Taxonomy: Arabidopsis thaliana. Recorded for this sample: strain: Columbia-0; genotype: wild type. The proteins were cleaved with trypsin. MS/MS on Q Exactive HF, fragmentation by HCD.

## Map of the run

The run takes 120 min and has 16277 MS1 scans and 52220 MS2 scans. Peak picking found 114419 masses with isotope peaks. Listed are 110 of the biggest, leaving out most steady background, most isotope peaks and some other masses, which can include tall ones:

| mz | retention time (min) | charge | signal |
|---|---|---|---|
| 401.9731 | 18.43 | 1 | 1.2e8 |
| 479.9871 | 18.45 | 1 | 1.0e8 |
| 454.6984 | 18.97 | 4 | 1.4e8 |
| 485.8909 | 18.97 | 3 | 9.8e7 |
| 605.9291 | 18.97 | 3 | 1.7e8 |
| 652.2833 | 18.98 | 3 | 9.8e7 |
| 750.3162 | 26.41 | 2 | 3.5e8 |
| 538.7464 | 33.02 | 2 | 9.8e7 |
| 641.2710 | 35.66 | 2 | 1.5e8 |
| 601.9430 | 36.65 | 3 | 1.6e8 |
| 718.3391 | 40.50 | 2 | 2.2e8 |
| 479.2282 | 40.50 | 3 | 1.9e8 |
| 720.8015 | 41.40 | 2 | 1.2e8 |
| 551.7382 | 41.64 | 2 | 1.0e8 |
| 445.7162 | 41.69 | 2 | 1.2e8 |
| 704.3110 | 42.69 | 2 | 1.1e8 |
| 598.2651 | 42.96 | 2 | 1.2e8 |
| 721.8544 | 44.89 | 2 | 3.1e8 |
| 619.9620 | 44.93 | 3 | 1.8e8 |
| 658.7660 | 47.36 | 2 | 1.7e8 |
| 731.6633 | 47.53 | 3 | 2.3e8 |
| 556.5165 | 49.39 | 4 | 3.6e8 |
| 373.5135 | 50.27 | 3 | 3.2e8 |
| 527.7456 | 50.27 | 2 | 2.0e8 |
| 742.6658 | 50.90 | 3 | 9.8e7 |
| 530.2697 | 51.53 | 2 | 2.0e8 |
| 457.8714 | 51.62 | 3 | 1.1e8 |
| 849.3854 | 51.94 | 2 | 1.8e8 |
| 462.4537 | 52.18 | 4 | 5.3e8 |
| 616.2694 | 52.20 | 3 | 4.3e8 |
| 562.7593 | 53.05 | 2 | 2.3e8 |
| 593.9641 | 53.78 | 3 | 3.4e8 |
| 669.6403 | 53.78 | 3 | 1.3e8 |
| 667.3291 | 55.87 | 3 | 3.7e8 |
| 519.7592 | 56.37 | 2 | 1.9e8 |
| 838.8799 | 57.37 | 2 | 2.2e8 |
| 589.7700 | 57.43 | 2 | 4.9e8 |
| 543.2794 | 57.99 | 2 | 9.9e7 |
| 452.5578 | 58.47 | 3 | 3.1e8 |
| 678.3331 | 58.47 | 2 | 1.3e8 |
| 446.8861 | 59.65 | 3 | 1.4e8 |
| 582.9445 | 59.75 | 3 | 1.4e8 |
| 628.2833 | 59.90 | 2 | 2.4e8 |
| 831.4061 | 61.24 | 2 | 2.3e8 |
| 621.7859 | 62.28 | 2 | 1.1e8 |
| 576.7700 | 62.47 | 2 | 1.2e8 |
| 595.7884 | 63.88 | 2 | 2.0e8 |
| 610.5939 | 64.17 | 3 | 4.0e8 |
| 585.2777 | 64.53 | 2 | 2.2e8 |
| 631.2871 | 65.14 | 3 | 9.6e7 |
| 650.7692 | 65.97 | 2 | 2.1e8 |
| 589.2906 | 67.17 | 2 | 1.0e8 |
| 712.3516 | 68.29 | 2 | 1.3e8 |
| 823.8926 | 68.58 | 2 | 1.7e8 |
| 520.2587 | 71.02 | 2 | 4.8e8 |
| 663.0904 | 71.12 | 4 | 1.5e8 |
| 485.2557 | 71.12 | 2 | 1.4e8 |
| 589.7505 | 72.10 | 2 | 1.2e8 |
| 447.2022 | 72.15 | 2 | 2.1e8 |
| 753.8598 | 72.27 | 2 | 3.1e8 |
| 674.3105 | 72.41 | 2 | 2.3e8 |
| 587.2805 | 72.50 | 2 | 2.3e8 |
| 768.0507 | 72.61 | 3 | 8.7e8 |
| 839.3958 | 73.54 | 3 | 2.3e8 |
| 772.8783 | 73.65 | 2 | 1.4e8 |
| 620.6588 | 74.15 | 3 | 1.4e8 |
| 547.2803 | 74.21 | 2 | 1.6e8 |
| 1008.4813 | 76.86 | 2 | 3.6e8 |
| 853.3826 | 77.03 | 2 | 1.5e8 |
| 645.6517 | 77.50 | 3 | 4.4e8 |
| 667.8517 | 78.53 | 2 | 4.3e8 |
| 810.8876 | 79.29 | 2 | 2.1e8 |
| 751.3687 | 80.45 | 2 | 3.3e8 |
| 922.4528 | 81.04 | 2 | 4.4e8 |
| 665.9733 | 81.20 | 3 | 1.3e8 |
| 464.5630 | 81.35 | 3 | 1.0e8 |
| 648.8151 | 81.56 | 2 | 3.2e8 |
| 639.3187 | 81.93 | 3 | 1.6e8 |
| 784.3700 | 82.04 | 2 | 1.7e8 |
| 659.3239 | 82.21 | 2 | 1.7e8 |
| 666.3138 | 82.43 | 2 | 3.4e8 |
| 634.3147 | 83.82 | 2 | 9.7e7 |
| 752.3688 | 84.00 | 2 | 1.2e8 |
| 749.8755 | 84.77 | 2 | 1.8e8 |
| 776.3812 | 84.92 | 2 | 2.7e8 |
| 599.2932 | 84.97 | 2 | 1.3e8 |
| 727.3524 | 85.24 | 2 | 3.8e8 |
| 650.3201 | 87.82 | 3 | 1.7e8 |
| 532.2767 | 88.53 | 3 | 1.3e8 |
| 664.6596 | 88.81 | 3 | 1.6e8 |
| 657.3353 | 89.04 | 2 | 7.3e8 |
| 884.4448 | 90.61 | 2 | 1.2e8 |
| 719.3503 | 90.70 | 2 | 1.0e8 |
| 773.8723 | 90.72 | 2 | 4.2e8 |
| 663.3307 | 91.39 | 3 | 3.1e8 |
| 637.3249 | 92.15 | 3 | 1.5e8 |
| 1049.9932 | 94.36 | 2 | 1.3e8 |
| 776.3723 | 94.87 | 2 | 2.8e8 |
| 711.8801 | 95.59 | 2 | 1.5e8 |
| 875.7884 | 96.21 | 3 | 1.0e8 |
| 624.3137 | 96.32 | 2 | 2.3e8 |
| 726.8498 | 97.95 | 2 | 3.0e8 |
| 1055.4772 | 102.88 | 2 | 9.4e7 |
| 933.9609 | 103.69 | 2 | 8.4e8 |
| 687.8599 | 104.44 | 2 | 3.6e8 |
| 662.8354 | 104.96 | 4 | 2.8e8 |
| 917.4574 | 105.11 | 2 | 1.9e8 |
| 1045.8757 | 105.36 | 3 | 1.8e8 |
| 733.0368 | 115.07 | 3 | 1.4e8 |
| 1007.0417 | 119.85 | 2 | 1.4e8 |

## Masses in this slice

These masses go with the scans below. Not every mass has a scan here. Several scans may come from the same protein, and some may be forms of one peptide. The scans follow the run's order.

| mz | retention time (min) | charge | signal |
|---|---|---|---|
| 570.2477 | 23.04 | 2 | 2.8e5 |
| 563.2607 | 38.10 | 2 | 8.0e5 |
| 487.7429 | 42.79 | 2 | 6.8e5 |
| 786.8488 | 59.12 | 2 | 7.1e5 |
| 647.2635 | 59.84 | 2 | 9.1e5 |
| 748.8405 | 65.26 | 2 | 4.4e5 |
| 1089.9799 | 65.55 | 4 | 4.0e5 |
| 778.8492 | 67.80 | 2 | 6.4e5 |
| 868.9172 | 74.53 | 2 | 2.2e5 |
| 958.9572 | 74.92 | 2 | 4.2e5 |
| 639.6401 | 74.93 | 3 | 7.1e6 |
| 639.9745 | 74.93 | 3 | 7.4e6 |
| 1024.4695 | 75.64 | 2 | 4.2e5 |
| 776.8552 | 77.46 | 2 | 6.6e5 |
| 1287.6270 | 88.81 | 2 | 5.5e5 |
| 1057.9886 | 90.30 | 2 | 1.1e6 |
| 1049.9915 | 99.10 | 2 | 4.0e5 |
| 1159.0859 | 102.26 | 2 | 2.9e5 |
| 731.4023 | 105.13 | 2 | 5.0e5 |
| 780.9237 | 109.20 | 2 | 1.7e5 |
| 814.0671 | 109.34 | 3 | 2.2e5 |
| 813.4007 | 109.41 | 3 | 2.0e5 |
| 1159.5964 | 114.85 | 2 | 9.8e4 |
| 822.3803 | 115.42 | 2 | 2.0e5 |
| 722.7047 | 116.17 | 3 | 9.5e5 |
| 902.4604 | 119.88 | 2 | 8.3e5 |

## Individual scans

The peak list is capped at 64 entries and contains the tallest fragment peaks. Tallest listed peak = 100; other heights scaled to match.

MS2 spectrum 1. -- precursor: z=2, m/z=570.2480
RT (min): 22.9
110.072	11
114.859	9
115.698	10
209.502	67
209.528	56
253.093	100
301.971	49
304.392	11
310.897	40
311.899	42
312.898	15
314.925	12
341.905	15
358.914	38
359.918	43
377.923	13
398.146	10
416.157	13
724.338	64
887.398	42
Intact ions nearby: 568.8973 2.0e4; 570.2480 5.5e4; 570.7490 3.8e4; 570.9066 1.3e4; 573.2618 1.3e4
Annotation:
253.093 b2+
724.338 y7+
887.398 y8+
416.157 b3+
110.072 imm H
398.146 b3-H2O+
Candidate sequences:
  DHYGGGSQYR - about even

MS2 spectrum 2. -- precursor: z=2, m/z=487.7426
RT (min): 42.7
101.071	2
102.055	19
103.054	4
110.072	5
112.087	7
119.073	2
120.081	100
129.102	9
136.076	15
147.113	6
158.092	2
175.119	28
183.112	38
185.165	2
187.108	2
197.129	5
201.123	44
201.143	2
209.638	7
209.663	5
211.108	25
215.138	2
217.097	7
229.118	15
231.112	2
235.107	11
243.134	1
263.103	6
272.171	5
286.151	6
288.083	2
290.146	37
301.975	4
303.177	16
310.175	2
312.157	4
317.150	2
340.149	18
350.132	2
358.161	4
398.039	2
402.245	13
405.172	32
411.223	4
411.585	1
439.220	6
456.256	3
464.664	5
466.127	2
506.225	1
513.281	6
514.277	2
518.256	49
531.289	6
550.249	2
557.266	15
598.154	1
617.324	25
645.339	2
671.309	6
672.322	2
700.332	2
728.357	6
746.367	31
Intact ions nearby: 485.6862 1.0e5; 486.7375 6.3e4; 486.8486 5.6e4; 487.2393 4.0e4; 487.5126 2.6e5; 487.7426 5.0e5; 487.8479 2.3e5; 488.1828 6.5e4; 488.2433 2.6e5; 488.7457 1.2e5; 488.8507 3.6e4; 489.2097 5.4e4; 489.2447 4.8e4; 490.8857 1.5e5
Annotation:
518.256 y4+
201.123 a2+
290.146 y2+
405.172 y3+
746.367 y6+
175.119 y1+
211.108 b2-H2O+
617.324 y5+
102.055 a1+
340.149 b3-H2O+
229.118 b2+
112.087 imm R-NH3
728.357 y6-H2O+
439.220 b4-H2O+
358.161 b3+
158.092 y1-NH3+
Candidate sequences:
  EVEVIDDR - almost certain

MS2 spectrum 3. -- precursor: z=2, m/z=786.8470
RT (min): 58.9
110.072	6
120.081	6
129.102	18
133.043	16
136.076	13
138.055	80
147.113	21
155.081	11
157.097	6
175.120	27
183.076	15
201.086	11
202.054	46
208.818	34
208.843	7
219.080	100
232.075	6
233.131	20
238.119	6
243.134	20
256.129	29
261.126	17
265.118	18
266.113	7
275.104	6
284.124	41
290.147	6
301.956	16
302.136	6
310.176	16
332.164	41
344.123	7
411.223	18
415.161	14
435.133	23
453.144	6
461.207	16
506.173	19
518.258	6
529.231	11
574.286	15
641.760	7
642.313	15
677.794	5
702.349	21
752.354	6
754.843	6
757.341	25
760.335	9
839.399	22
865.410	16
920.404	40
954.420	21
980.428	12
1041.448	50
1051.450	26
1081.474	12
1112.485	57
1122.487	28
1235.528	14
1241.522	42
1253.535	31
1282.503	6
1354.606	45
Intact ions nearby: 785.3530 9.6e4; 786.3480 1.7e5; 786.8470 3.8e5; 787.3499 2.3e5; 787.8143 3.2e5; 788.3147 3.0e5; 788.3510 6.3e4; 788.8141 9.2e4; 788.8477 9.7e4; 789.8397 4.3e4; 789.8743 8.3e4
Annotation:
219.080 b2+
1112.485 y10+
1041.448 y9+
1354.606 y12+
1241.522 y11+
332.164 b3+
175.120 y1+
839.399 y7+
954.420 y8+
461.207 b4+
155.081 b2-CH4SO+
290.147 y2+
120.081 imm F
752.354 y6+
754.843 precursor-CH4SO++
518.258 y4+
Candidate sequences:
  AM(+15.99)LEASDSSFEVDR - almost certain
Likely interfering peptide: EYC(+57.02)AMYDIC(+57.02)GHR/2 at m/z 787.81, with b3+ 453.144, y4+ 529.231, y5+ 642.313, y6+ 757.341, y7+ 920.404, y8+ 1051.450, y9+ 1122.487

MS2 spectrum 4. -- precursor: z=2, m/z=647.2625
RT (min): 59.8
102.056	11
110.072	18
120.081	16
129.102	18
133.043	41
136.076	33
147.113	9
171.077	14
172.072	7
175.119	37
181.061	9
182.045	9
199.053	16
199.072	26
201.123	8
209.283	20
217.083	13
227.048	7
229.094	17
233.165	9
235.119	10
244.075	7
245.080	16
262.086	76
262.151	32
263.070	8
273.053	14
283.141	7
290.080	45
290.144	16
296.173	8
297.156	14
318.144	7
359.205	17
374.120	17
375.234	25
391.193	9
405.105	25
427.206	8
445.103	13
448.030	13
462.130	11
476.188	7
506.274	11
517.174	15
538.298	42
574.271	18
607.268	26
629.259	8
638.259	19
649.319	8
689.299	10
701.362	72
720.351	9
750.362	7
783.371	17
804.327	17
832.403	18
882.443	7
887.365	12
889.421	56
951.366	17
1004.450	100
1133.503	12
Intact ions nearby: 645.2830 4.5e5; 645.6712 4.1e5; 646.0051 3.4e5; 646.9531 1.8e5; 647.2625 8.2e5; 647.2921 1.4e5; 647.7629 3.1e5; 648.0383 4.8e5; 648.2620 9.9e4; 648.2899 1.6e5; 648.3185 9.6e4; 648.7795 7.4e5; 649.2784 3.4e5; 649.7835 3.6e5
Annotation:
1004.450 y8+
262.086 a2+
701.362 y5+
889.421 y7+
290.080 b2+
538.298 y4+
133.043 a1+
175.119 y1+
136.076 imm Y
262.151 y2+
375.234 y3+
405.105 b3+
638.259 precursor-H2O++
832.403 y6+
1133.503 y9+
102.056 imm E
462.130 b4+
201.123 internal-IS
Candidate sequences:
  C(+57.02)EDGMYYISR - highly likely

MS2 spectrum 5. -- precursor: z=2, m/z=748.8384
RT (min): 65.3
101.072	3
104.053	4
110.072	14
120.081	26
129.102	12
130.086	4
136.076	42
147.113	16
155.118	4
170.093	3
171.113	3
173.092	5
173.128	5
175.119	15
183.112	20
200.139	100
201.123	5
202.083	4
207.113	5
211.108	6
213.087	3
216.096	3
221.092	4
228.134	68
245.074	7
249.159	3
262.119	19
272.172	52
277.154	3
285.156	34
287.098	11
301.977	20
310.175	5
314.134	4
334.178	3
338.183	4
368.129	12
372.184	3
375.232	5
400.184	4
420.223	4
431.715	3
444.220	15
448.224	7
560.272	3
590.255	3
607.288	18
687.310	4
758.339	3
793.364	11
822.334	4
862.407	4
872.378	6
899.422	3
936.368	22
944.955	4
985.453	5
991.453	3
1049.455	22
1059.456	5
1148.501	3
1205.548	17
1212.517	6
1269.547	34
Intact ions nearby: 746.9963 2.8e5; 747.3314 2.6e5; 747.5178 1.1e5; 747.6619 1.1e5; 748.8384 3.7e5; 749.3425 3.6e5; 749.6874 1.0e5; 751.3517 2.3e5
Annotation:
200.139 a2+
228.134 b2+
136.076 imm Y
1269.547 y10+
285.156 b3+
1049.455 y8+
1205.548 y10-CH4SO+
147.113 y1+
129.102 y1-H2O+
448.224 b4+
872.378 y7-CH4SO+
211.108 b2-NH3+
1212.517 y9+
310.175 y2+
130.086 y1-NH3+
221.092 internal-GY
104.053 imm M
420.223 a4+
822.334 y6+
334.178 internal-LGY
560.272 y4+
758.339 y6-CH4SO+
171.113 internal-LG
249.159 internal-YI-CO
277.154 internal-YI
Candidate sequences:
  NLGYINDM(+15.99)SYYK - almost certain

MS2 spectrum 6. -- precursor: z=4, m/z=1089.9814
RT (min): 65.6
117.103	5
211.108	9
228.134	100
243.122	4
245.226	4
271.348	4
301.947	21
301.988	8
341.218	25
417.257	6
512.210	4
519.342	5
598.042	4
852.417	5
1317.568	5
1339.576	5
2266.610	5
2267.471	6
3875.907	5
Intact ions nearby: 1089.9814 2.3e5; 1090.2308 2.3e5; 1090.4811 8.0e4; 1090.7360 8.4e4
Annotation:
228.134 b2+
341.218 b3+
211.108 b2-NH3+
Candidate sequences:
  LNLNTVC(+57.02)EEAQC(+57.02)PNIGEC(+57.02)WN(+0.98)GGGDGVATATIMVLGDTC(+57.02)TR selected as M+2 - about even
  VQIPGEGGNPDENM(+15.99)NATESASGALADSQKDEANSMEYDNRK selected as M+1 - less likely
  LNLN(+0.98)TVC(+57.02)EEAQC(+57.02)PNIGEC(+57.02)WNGGGDGVATATIMVLGDTC(+57.02)TR selected as M+2 - less likely
  LNLNTVC(+57.02)EEAQC(+57.02)PN(+0.98)IGEC(+57.02)WNGGGDGVATATIMVLGDTC(+57.02)TR selected as M+2 - less likely

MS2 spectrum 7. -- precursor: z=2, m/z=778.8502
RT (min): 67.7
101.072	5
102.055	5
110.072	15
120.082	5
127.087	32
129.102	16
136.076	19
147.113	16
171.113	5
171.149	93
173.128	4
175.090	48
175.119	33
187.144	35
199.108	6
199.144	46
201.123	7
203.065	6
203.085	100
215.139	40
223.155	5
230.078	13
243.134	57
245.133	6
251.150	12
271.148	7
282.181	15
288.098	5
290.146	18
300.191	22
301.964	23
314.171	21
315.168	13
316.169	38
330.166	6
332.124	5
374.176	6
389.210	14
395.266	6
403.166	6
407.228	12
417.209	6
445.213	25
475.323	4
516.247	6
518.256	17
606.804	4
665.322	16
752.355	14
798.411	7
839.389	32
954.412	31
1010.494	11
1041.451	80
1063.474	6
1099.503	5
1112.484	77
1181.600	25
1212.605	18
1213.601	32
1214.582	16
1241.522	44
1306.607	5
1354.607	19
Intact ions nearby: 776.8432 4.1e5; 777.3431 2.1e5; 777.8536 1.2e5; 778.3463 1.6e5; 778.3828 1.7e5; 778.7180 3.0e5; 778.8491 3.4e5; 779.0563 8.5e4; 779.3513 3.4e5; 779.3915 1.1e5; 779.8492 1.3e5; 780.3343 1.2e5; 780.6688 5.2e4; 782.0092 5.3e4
Compared with scan 3, this peptide measures about 15.99 Da lighter. Recurring here: that scan's y4+, y6+, y7+, y8+, y9+, y10+, y11+ and y12+. Moved by the same mass: that scan's b2+ to 203.085, b3+ to 316.169, b4+ to 445.213.
Annotation:
203.085 b2+
1041.451 y9+
1112.484 y10+
243.134 internal-LE
175.090 a2+
1241.522 y11+
215.139 internal-LE-CO
316.169 b3+
175.119 y1+
839.389 y7+
954.412 y8+
445.213 b4+
314.171 internal-LEA
1354.607 y12+
290.146 y2+
518.256 y4+
665.322 y5+
752.355 y6+
389.210 y3+
374.176 internal-MLE
203.065 internal-SD
245.133 internal-ML
516.247 b5+
120.082 imm F
102.055 imm E
Candidate sequences:
  AMLEASDSSFEVDR - almost certain

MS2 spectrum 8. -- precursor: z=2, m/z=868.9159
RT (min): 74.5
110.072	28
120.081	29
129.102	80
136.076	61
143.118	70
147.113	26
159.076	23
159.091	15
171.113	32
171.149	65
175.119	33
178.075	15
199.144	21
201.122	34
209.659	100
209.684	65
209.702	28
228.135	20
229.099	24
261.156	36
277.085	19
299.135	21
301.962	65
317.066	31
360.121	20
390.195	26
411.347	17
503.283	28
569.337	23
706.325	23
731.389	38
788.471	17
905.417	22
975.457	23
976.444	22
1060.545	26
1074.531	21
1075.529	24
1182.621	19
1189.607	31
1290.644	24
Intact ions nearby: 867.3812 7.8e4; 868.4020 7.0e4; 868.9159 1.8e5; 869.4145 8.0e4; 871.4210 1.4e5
Annotation:
129.102 y1-H2O+
143.118 a2+
731.389 y6+
261.156 y2+
171.113 b2+
1189.607 y10+
503.283 y4+
1060.545 y9+
147.113 y1+
390.195 y3+
1290.644 y11+
Candidate sequences:
  AVEM(+15.99)TESEIDLLENK - almost certain

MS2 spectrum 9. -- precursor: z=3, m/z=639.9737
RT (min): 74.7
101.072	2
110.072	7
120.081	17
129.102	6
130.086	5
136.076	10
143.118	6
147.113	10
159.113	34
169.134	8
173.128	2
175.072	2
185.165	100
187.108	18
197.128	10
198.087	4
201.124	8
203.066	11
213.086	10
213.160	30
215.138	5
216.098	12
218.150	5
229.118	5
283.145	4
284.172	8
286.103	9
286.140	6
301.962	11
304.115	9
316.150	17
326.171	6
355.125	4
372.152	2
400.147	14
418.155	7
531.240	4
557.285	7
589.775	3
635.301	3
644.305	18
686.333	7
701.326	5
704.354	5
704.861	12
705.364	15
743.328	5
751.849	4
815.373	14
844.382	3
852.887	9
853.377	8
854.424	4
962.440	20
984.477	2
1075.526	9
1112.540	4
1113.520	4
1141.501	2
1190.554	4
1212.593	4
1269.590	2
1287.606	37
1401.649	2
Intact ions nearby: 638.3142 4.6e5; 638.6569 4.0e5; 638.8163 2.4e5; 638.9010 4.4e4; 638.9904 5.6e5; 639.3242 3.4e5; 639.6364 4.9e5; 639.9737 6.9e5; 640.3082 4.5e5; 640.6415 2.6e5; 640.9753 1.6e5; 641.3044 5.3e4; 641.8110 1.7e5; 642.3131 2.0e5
Annotation:
185.165 a2+
1287.606 y10+
213.160 b2+
962.440 y7+
644.305 y10++
316.150 internal-LSD
120.081 imm F
815.373 y6+
216.098 internal-TN
203.066 internal-SD
213.086 internal-PD
147.113 y1+
1075.526 y8+
304.115 internal-SDT
286.103 internal-SDT-H2O
852.887 y14++
284.172 y2+
201.124 internal-LS
557.285 y4+
686.333 y5+
418.155 internal-SDTN
110.072 imm H
326.171 internal-PDL
129.102 y1-H2O+
130.086 y1-NH3+
701.326 y11++
229.118 internal-DL
1190.554 y9+
198.087 internal-TN-H2O
751.849 y12++
635.301 y10-H2O++
175.072 internal-SD-CO
173.128 internal-LS-CO
1401.649 y11+
1269.590 y10-H2O+
Candidate sequences:
  VLSDTNPDLFEEC(+57.02)LHK selected as M+1 - almost certain

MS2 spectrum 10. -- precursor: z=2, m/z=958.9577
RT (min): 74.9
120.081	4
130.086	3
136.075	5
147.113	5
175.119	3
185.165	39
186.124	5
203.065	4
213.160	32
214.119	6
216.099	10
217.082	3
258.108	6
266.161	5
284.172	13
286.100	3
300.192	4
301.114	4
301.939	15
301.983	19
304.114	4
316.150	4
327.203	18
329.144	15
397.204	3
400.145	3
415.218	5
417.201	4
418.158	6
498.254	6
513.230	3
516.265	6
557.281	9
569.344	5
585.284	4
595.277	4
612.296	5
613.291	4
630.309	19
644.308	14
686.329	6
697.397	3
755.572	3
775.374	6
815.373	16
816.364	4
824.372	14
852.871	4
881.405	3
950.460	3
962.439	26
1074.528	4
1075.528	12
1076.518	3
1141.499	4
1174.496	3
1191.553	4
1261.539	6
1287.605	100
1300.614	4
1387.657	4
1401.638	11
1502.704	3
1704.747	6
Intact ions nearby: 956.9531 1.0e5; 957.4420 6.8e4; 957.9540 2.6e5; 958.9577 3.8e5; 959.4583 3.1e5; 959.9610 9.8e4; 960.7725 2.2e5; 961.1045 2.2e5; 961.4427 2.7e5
Annotation:
1287.605 y10+
185.165 a2+
213.160 b2+
962.439 y7+
630.309 b6+
815.373 y6+
824.372 b8-H2O+
644.308 y10++
284.172 y2+
1075.528 y8+
1401.638 y11+
216.099 internal-TN
557.281 y4+
686.329 y5+
498.254 b5-H2O+
418.158 internal-SDTN
1704.747 y14+
516.265 b5+
415.218 b4+
612.296 b6-H2O+
147.113 y1+
266.161 y2-H2O+
417.201 internal-LSDT
120.081 imm F
304.114 internal-SDT
852.871 y14++
316.150 internal-LSD
300.192 b3+
203.065 internal-SD
1502.704 y12+
397.204 b4-H2O+
130.086 y1-NH3+
217.082 internal-DT
Candidate sequences:
  VLSDTNPDLFEEC(+57.02)LHK - almost certain

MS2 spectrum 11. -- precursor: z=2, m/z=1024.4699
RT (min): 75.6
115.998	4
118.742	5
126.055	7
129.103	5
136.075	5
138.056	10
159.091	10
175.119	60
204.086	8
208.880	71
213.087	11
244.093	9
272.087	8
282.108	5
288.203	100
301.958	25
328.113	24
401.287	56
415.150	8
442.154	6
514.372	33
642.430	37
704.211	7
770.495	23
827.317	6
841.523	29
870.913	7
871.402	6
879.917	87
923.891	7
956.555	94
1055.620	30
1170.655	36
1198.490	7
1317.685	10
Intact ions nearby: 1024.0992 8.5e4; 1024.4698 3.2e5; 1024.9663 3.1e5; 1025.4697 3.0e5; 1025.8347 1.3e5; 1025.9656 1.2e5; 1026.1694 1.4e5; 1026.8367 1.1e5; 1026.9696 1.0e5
Annotation:
288.203 y2+
956.555 y8+
879.917 y15++
175.119 y1+
401.287 y3+
642.430 y5+
1170.655 y10+
514.372 y4+
1055.620 y9+
841.523 y7+
328.113 internal-PDD
770.495 y6+
213.087 internal-PD
1317.685 y11+
272.087 b3-H2O+
870.913 y15-H2O++
871.402 y15-NH3++
442.154 internal-PDDN
Candidate sequences:
  DSSPDDNM(+15.99)DVDAQQLILR - almost certain

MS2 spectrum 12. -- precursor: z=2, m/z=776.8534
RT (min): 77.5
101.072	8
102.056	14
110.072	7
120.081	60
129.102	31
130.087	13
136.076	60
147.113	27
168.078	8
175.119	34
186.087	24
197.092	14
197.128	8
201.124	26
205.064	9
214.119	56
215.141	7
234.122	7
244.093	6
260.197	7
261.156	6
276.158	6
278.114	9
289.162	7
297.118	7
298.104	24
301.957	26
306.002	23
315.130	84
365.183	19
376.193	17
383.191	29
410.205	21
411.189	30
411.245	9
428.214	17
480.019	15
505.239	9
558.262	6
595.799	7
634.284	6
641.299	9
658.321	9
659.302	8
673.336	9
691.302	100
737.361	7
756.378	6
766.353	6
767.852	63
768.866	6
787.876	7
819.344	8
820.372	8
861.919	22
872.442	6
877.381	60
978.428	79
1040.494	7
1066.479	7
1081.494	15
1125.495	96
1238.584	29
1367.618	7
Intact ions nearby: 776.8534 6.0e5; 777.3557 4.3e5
Annotation:
691.302 y7+
1125.495 y10+
315.130 b3+
978.428 y9+
767.852 precursor-H2O++
120.081 imm F
877.381 y8+
175.119 y1+
411.189 b4-NH3+
1238.584 y11+
186.087 b2+
298.104 b3-NH3+
410.205 b4-H2O+
428.214 b4+
376.193 y4+
102.056 imm E
658.321 b6-H2O+
505.239 y5+
659.302 b6-NH3+
101.072 a1+
168.078 b2-H2O+
297.118 b3-H2O+
1367.618 y12+
289.162 y3+
558.262 b5-NH3+
634.284 y6+
Candidate sequences:
  QGEIFTWGEESGGR - almost certain

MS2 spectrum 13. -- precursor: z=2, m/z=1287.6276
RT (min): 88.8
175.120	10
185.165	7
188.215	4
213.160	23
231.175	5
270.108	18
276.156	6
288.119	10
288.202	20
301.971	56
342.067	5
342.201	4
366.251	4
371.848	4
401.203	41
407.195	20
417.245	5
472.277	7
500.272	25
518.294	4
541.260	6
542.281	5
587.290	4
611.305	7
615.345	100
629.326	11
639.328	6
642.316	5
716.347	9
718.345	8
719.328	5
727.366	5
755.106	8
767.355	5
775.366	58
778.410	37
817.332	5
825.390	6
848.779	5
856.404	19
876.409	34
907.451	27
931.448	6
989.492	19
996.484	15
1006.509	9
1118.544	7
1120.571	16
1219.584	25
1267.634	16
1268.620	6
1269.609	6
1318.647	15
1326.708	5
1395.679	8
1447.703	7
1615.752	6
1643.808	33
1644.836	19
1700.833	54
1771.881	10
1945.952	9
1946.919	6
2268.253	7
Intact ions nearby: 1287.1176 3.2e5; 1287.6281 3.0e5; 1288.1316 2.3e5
Annotation:
775.366 y7+
1700.833 y16+
401.203 b4+
876.409 y8+
1643.808 y15+
500.272 b5+
1219.584 y11+
213.160 internal-LV
407.195 y3+
989.492 y9+
856.404 b9-H2O+
270.108 b3-H2O+
1318.647 y12+
629.326 b6+
288.119 b3+
1771.881 y17+
716.347 b7+
1945.952 y19+
718.345 y6+
185.165 internal-LV-CO
1447.703 y13+
1118.544 y10+
472.277 a5+
611.305 b6-H2O+
276.156 y2+
931.448 b10+
342.201 internal-ELV
Candidate sequences:
  ASELVESSAGPVEVTELTGPDVMEK - almost certain

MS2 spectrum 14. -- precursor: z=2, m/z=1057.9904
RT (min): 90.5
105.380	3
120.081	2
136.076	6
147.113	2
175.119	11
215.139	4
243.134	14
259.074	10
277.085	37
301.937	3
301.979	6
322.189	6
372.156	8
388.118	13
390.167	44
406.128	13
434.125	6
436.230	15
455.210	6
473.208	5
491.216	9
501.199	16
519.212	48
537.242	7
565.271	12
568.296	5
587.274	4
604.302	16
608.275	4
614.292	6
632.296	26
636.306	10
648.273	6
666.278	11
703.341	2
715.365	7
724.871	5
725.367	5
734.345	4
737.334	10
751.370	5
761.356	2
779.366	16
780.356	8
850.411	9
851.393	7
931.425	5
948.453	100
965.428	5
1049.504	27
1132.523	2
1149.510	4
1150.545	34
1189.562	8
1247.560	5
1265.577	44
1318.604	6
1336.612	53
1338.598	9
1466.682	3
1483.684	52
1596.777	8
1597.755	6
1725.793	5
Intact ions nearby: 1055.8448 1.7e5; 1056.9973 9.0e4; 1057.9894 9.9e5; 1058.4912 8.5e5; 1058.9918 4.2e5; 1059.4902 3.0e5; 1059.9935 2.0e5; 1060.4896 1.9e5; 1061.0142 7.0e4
Annotation:
948.453 y8+
1336.612 y12+
1483.684 y13+
519.212 b4+
390.167 b3+
1265.577 y11+
277.085 internal-EM(+15.99)
1150.545 y10+
1049.504 y9+
632.296 b5+
604.302 a5+
779.366 b6+
501.199 b4-H2O+
436.230 y3+
243.134 b2+
388.118 internal-EM(+15.99)E-H2O
406.128 internal-EM(+15.99)E
565.271 y4+
175.119 y1+
259.074 internal-EM(+15.99)-H2O
636.306 y5+
491.216 a4+
850.411 b7+
1596.777 y14+
372.156 b3-H2O+
851.393 y7+
715.365 b6-CH4SO+
322.189 y2+
1318.604 y12-H2O+
614.292 b5-H2O+
965.428 b8+
568.296 b5-CH4SO+
751.370 a6+
1725.793 y15+
1247.560 y11-H2O+
931.425 y8-NH3+
215.139 a2+
1149.510 b10-H2O+
120.081 imm F
1132.523 y10-H2O+
761.356 b6-H2O+
Candidate sequences:
  IEM(+15.99)ELFADTTPNTAENFR - almost certain

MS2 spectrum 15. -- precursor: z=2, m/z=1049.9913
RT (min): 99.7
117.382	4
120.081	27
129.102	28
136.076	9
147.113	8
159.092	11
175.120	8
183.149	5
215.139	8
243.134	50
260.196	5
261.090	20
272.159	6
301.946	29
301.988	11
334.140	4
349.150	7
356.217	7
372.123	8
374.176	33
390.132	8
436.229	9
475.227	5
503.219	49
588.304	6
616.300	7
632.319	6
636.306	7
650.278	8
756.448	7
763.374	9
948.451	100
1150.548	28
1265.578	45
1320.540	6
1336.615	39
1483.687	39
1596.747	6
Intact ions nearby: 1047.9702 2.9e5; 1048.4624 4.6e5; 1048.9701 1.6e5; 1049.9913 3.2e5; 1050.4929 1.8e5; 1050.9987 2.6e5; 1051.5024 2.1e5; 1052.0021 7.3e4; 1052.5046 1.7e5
Compared with scan 14, the neutral mass is about 16.00 Da lighter. The peaks in common include that scan's y3+, y5+, y8+, y10+, y11+, y12+, y13+ and y14+. Moved by the same mass: scan 14's b3+ to 374.176, b4+ to 503.219, b5+ to 616.300, b6+ to 763.374.
Annotation:
948.451 y8+
243.134 b2+
503.219 b4+
1265.578 y11+
1336.615 y12+
1483.687 y13+
374.176 b3+
1150.548 y10+
120.081 imm F
261.090 internal-EM
763.374 b6+
436.229 y3+
215.139 a2+
175.120 y1+
372.123 internal-EME-H2O
390.132 internal-EME
616.300 b5+
636.306 y5+
1596.747 y14+
588.304 a5+
334.140 internal-FAD
Candidate sequences:
  IEMELFADTTPNTAENFR - almost certain

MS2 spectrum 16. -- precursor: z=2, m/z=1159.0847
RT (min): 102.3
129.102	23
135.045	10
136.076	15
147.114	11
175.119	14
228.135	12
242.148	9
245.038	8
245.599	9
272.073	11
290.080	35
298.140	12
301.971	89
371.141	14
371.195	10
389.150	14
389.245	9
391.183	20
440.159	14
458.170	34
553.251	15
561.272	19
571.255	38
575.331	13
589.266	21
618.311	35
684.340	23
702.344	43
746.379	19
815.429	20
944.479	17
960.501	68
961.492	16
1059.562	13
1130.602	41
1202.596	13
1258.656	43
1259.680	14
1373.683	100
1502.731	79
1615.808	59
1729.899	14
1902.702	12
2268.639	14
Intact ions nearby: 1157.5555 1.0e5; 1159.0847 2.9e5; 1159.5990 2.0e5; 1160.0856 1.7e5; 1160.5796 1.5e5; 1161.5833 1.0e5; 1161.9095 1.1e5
Annotation:
1373.683 y13+
1502.731 y14+
960.501 y8+
1615.808 y15+
1258.656 y12+
702.344 b6+
1130.602 y10+
571.255 b5-H2O+
618.311 y5+
290.080 b2+
458.170 b4-H2O+
129.102 y1-H2O+
684.340 b6-H2O+
589.266 b5+
391.183 y3+
815.429 b7+
561.272 a5+
746.379 y6+
944.479 b8+
371.141 b3-H2O+
389.150 b3+
1059.562 y9+
228.135 internal-NL
147.114 y1+
272.073 b2-H2O+
242.148 internal-LQ
Candidate sequences:
  EC(+57.02)VSLLLEN(+0.98)GAAVTLQNLDEK - almost certain

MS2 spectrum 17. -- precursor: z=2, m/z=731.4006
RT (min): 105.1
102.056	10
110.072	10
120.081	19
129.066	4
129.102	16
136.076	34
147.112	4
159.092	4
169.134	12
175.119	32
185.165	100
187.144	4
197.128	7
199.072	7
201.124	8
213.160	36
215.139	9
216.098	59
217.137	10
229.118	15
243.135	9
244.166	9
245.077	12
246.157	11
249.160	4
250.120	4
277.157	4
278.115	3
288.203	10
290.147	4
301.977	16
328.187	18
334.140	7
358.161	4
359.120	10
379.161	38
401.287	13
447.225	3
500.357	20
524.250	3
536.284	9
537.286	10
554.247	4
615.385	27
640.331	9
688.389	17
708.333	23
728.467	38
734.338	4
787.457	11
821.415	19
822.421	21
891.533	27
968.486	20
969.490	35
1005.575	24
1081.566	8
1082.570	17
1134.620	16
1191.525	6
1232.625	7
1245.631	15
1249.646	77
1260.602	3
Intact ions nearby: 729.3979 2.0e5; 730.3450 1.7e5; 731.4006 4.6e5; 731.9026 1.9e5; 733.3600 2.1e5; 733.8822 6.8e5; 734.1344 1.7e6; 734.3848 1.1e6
Annotation:
185.165 a2+
1249.646 y10+
728.467 y6+
213.160 b2+
136.076 imm Y
175.119 y1+
891.533 y7+
615.385 y5+
1005.575 y8+
500.357 y4+
328.187 b3+
1134.620 y9+
229.118 internal-ID
401.287 y3+
245.077 internal-DE
359.120 internal-DEN
102.056 imm E
288.203 y2+
201.124 internal-ID-CO
1232.625 y10-NH3+
249.160 internal-YL-CO
250.120 internal-NY-CO
554.247 b5-NH3+
358.161 internal-IDE
277.157 internal-YL
734.338 b6+
278.115 internal-NY
Candidate sequences:
  VIDENYLDVILR - almost certain

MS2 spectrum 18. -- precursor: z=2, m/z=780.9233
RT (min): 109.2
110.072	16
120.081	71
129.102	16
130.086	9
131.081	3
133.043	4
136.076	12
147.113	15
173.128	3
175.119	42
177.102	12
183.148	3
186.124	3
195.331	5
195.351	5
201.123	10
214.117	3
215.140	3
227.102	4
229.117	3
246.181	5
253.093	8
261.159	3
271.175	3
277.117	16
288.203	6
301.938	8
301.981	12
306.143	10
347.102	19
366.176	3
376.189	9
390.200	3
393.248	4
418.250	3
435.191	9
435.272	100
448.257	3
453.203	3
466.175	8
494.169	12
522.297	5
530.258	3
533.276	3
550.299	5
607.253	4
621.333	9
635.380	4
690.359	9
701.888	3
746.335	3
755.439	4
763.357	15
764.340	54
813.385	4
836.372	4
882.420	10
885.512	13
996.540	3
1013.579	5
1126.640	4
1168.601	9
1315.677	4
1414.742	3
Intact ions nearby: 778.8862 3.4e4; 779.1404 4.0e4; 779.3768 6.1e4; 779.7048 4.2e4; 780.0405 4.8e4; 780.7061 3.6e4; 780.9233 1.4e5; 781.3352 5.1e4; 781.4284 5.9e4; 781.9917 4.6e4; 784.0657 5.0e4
Annotation:
120.081 imm F
110.072 imm H
129.102 y1-H2O+
147.113 y1+
885.512 y7+
306.143 b3+
435.191 b4+
1168.601 b10+
130.086 y1-NH3+
376.189 internal-EFV
522.297 y4+
1013.579 y8+
246.181 y2+
813.385 b7+
393.248 y3+
635.380 y5+
1315.677 b11+
1126.640 y9+
701.888 y11++
131.081 a2+
996.540 y8-NH3+
1414.742 b12+
390.200 internal-FEL
530.258 b5-H2O+
Candidate sequences:
  SAFELQHLLEFVK - almost certain

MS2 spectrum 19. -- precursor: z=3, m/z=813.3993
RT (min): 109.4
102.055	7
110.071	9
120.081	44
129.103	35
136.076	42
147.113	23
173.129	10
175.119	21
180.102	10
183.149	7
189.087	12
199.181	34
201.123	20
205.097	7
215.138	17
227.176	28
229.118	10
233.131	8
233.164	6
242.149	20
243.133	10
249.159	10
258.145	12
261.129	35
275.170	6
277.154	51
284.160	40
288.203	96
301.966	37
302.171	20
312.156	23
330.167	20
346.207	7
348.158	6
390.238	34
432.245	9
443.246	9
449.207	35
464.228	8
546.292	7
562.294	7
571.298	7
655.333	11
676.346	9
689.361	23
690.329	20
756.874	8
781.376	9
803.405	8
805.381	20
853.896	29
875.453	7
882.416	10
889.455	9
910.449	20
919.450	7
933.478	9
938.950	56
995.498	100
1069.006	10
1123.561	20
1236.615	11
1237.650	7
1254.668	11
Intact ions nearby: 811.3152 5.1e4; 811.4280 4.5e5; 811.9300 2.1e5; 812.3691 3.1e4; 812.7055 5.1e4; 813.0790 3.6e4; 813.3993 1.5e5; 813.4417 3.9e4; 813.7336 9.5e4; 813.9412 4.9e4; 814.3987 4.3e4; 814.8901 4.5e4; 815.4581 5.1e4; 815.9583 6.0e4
Annotation:
995.498 y18++
288.203 y2+
938.950 y17++
284.160 b3-H2O+
449.207 b4+
853.896 y15++
175.119 y1+
805.381 y7+
302.171 b3+
330.167 y6-NH3++
910.449 y16++
189.087 b2+
1069.006 y19++
676.346 y6+
933.478 y8+
562.294 b5+
102.055 imm E
348.158 internal-SIM(+15.99)
Candidate sequences:
  TSIM(+15.99)LGLGETDEELKEAMADLR - almost certain

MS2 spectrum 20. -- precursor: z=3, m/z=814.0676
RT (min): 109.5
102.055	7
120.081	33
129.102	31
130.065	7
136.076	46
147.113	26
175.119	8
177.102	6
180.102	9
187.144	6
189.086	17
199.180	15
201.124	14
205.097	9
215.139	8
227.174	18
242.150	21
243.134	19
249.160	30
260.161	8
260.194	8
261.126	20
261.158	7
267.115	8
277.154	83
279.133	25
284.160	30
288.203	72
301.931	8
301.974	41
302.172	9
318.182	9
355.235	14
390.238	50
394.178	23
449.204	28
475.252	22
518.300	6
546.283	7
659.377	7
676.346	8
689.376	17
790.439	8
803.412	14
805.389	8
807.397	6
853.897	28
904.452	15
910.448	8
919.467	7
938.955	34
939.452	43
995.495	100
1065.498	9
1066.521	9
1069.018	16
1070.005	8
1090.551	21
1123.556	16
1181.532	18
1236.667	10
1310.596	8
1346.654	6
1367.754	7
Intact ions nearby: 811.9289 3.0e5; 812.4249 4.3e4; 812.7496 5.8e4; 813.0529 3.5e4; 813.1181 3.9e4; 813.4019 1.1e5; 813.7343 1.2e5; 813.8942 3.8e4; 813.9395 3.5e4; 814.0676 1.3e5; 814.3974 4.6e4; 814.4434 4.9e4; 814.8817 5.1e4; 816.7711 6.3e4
Annotation:
995.495 y18++
288.203 y2+
939.452 y17++ M+1
938.955 y17++
284.160 b3-H2O+
449.204 b4+
853.897 y15++
189.086 b2+
1069.018 y19++
302.172 b3+
805.389 y7+
175.119 y1+
910.448 y16++
676.346 y6+
102.055 imm E
807.397 precursor-H2O+++
Candidate sequences:
  TSIM(+15.99)LGLGETDEELKEAMADLR selected as M+2 - highly likely

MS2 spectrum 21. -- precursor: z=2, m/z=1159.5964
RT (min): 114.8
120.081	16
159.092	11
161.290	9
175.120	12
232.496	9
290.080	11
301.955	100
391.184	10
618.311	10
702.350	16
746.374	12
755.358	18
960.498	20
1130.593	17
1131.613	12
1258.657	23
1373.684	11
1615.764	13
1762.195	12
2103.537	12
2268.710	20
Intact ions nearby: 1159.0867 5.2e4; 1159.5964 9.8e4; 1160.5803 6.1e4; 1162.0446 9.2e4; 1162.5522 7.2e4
Annotation:
1258.657 y12+
960.498 y8+
1130.593 y10+
702.350 b6+
746.374 y6+
1373.684 y13+
290.080 b2+
391.184 y3+
618.311 y5+
Candidate sequences:
  EC(+57.02)VSLLLEN(+0.98)GAAVTLQNLDEK selected as M+1 - about even
  EC(+57.02)VSLLLENGAAVTLQNLDEK selected as M+2 - less likely

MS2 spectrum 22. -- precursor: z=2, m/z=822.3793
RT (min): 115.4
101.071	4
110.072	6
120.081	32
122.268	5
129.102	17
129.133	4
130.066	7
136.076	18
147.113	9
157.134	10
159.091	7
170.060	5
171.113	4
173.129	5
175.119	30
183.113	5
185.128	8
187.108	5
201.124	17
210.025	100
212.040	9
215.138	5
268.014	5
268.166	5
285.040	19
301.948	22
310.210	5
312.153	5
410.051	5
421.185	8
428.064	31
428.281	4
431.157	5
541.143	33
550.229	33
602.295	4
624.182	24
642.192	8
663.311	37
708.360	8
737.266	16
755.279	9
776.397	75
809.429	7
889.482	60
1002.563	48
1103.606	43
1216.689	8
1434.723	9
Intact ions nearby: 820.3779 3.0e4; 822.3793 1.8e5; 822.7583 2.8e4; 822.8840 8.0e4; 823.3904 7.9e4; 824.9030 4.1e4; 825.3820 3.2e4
Annotation: nothing assigned
Candidate sequences: unknown

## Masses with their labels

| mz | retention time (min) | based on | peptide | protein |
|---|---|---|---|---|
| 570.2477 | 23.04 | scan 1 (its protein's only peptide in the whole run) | DHYGGGSQYR (uncertain) | Glycine-rich protein (A0A178W4I3), if the peptide is right (rests on one peptide) |
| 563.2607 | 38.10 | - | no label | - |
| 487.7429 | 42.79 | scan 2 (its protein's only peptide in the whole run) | EVEVIDDR | IDN2 (rests on one peptide) |
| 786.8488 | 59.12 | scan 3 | AM(+15.99)LEASDSSFEVDR | Ubiquitin carboxyl-terminal hydrolase 26 (A0A7G2ESJ4) |
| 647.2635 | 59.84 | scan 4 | C(+57.02)EDGMYYISR | Ubiquitin carboxyl-terminal hydrolase 26 (A0A7G2ESJ4) |
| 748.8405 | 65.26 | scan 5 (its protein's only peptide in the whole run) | NLGYINDM(+15.99)SYYK | F14J16.7 (Q9LG30) (rests on one peptide) |
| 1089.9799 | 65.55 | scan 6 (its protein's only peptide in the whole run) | LNLNTVC(+57.02)EEAQC(+57.02)PNIGEC(+57.02)WN(+0.98)GGGDGVATATIMVLGDTC(+57.02)TR selected as M+2 (only a guess) | LIP1P, if the peptide is right (rests on one peptide) |
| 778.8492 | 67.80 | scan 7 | AMLEASDSSFEVDR | Ubiquitin carboxyl-terminal hydrolase 26 (A0A7G2ESJ4) |
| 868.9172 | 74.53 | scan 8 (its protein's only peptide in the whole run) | AVEM(+15.99)TESEIDLLENK | Uncharacterized protein T25B15_20 (Q9FT57) (rests on one peptide) |
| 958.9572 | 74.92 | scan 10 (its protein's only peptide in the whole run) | VLSDTNPDLFEEC(+57.02)LHK | B'DELTA (rests on one peptide) |
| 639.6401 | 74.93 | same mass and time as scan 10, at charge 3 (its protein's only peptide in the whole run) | VLSDTNPDLFEEC(+57.02)LHK | B'DELTA (rests on one peptide) |
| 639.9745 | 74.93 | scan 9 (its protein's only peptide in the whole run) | VLSDTNPDLFEEC(+57.02)LHK selected as M+1 | B'DELTA (rests on one peptide) |
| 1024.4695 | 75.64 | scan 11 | DSSPDDNM(+15.99)DVDAQQLILR | Ubiquitin carboxyl-terminal hydrolase 26 (A0A7G2ESJ4) |
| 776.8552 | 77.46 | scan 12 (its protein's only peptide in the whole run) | QGEIFTWGEESGGR | PRAF1 (rests on one peptide) |
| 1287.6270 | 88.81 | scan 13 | ASELVESSAGPVEVTELTGPDVMEK | PDIL2-3 |
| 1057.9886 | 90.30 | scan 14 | IEM(+15.99)ELFADTTPNTAENFR | CYP18-4 |
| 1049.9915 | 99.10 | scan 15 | IEMELFADTTPNTAENFR | CYP18-4 |
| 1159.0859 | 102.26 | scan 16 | EC(+57.02)VSLLLEN(+0.98)GAAVTLQNLDEK | AKR2A |
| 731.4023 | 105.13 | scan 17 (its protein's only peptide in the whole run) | VIDENYLDVILR | Uncharacterized protein (A0A178VN90) (rests on one peptide) |
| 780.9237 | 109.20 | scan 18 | SAFELQHLLEFVK | PDIL2-3 |
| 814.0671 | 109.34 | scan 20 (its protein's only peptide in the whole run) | TSIM(+15.99)LGLGETDEELKEAMADLR selected as M+2 | LIP1P (rests on one peptide) |
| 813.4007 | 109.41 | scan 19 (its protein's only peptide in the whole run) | TSIM(+15.99)LGLGETDEELKEAMADLR | LIP1P (rests on one peptide) |
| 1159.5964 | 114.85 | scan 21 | EC(+57.02)VSLLLEN(+0.98)GAAVTLQNLDEK selected as M+1 (uncertain) | AKR2A |
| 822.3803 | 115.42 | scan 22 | no label | - |
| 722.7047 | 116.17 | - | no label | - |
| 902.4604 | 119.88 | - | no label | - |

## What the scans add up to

- Scans 3, 4, 7 and 11: 3 peptides of Ubiquitin carboxyl-terminal hydrolase 26 (AT9943_LOCUS13164, A0A7G2ESJ4). These scans cover residues 1222-1231, 1471-1488 and 1530-1543 of its 1658 residues.
- Scans 13 and 18: 2 peptides of Protein disulfide-isomerase 2-3 (PDIL2-3, O48773). These scans cover residues 264-288 and 373-385 of its 440 residues.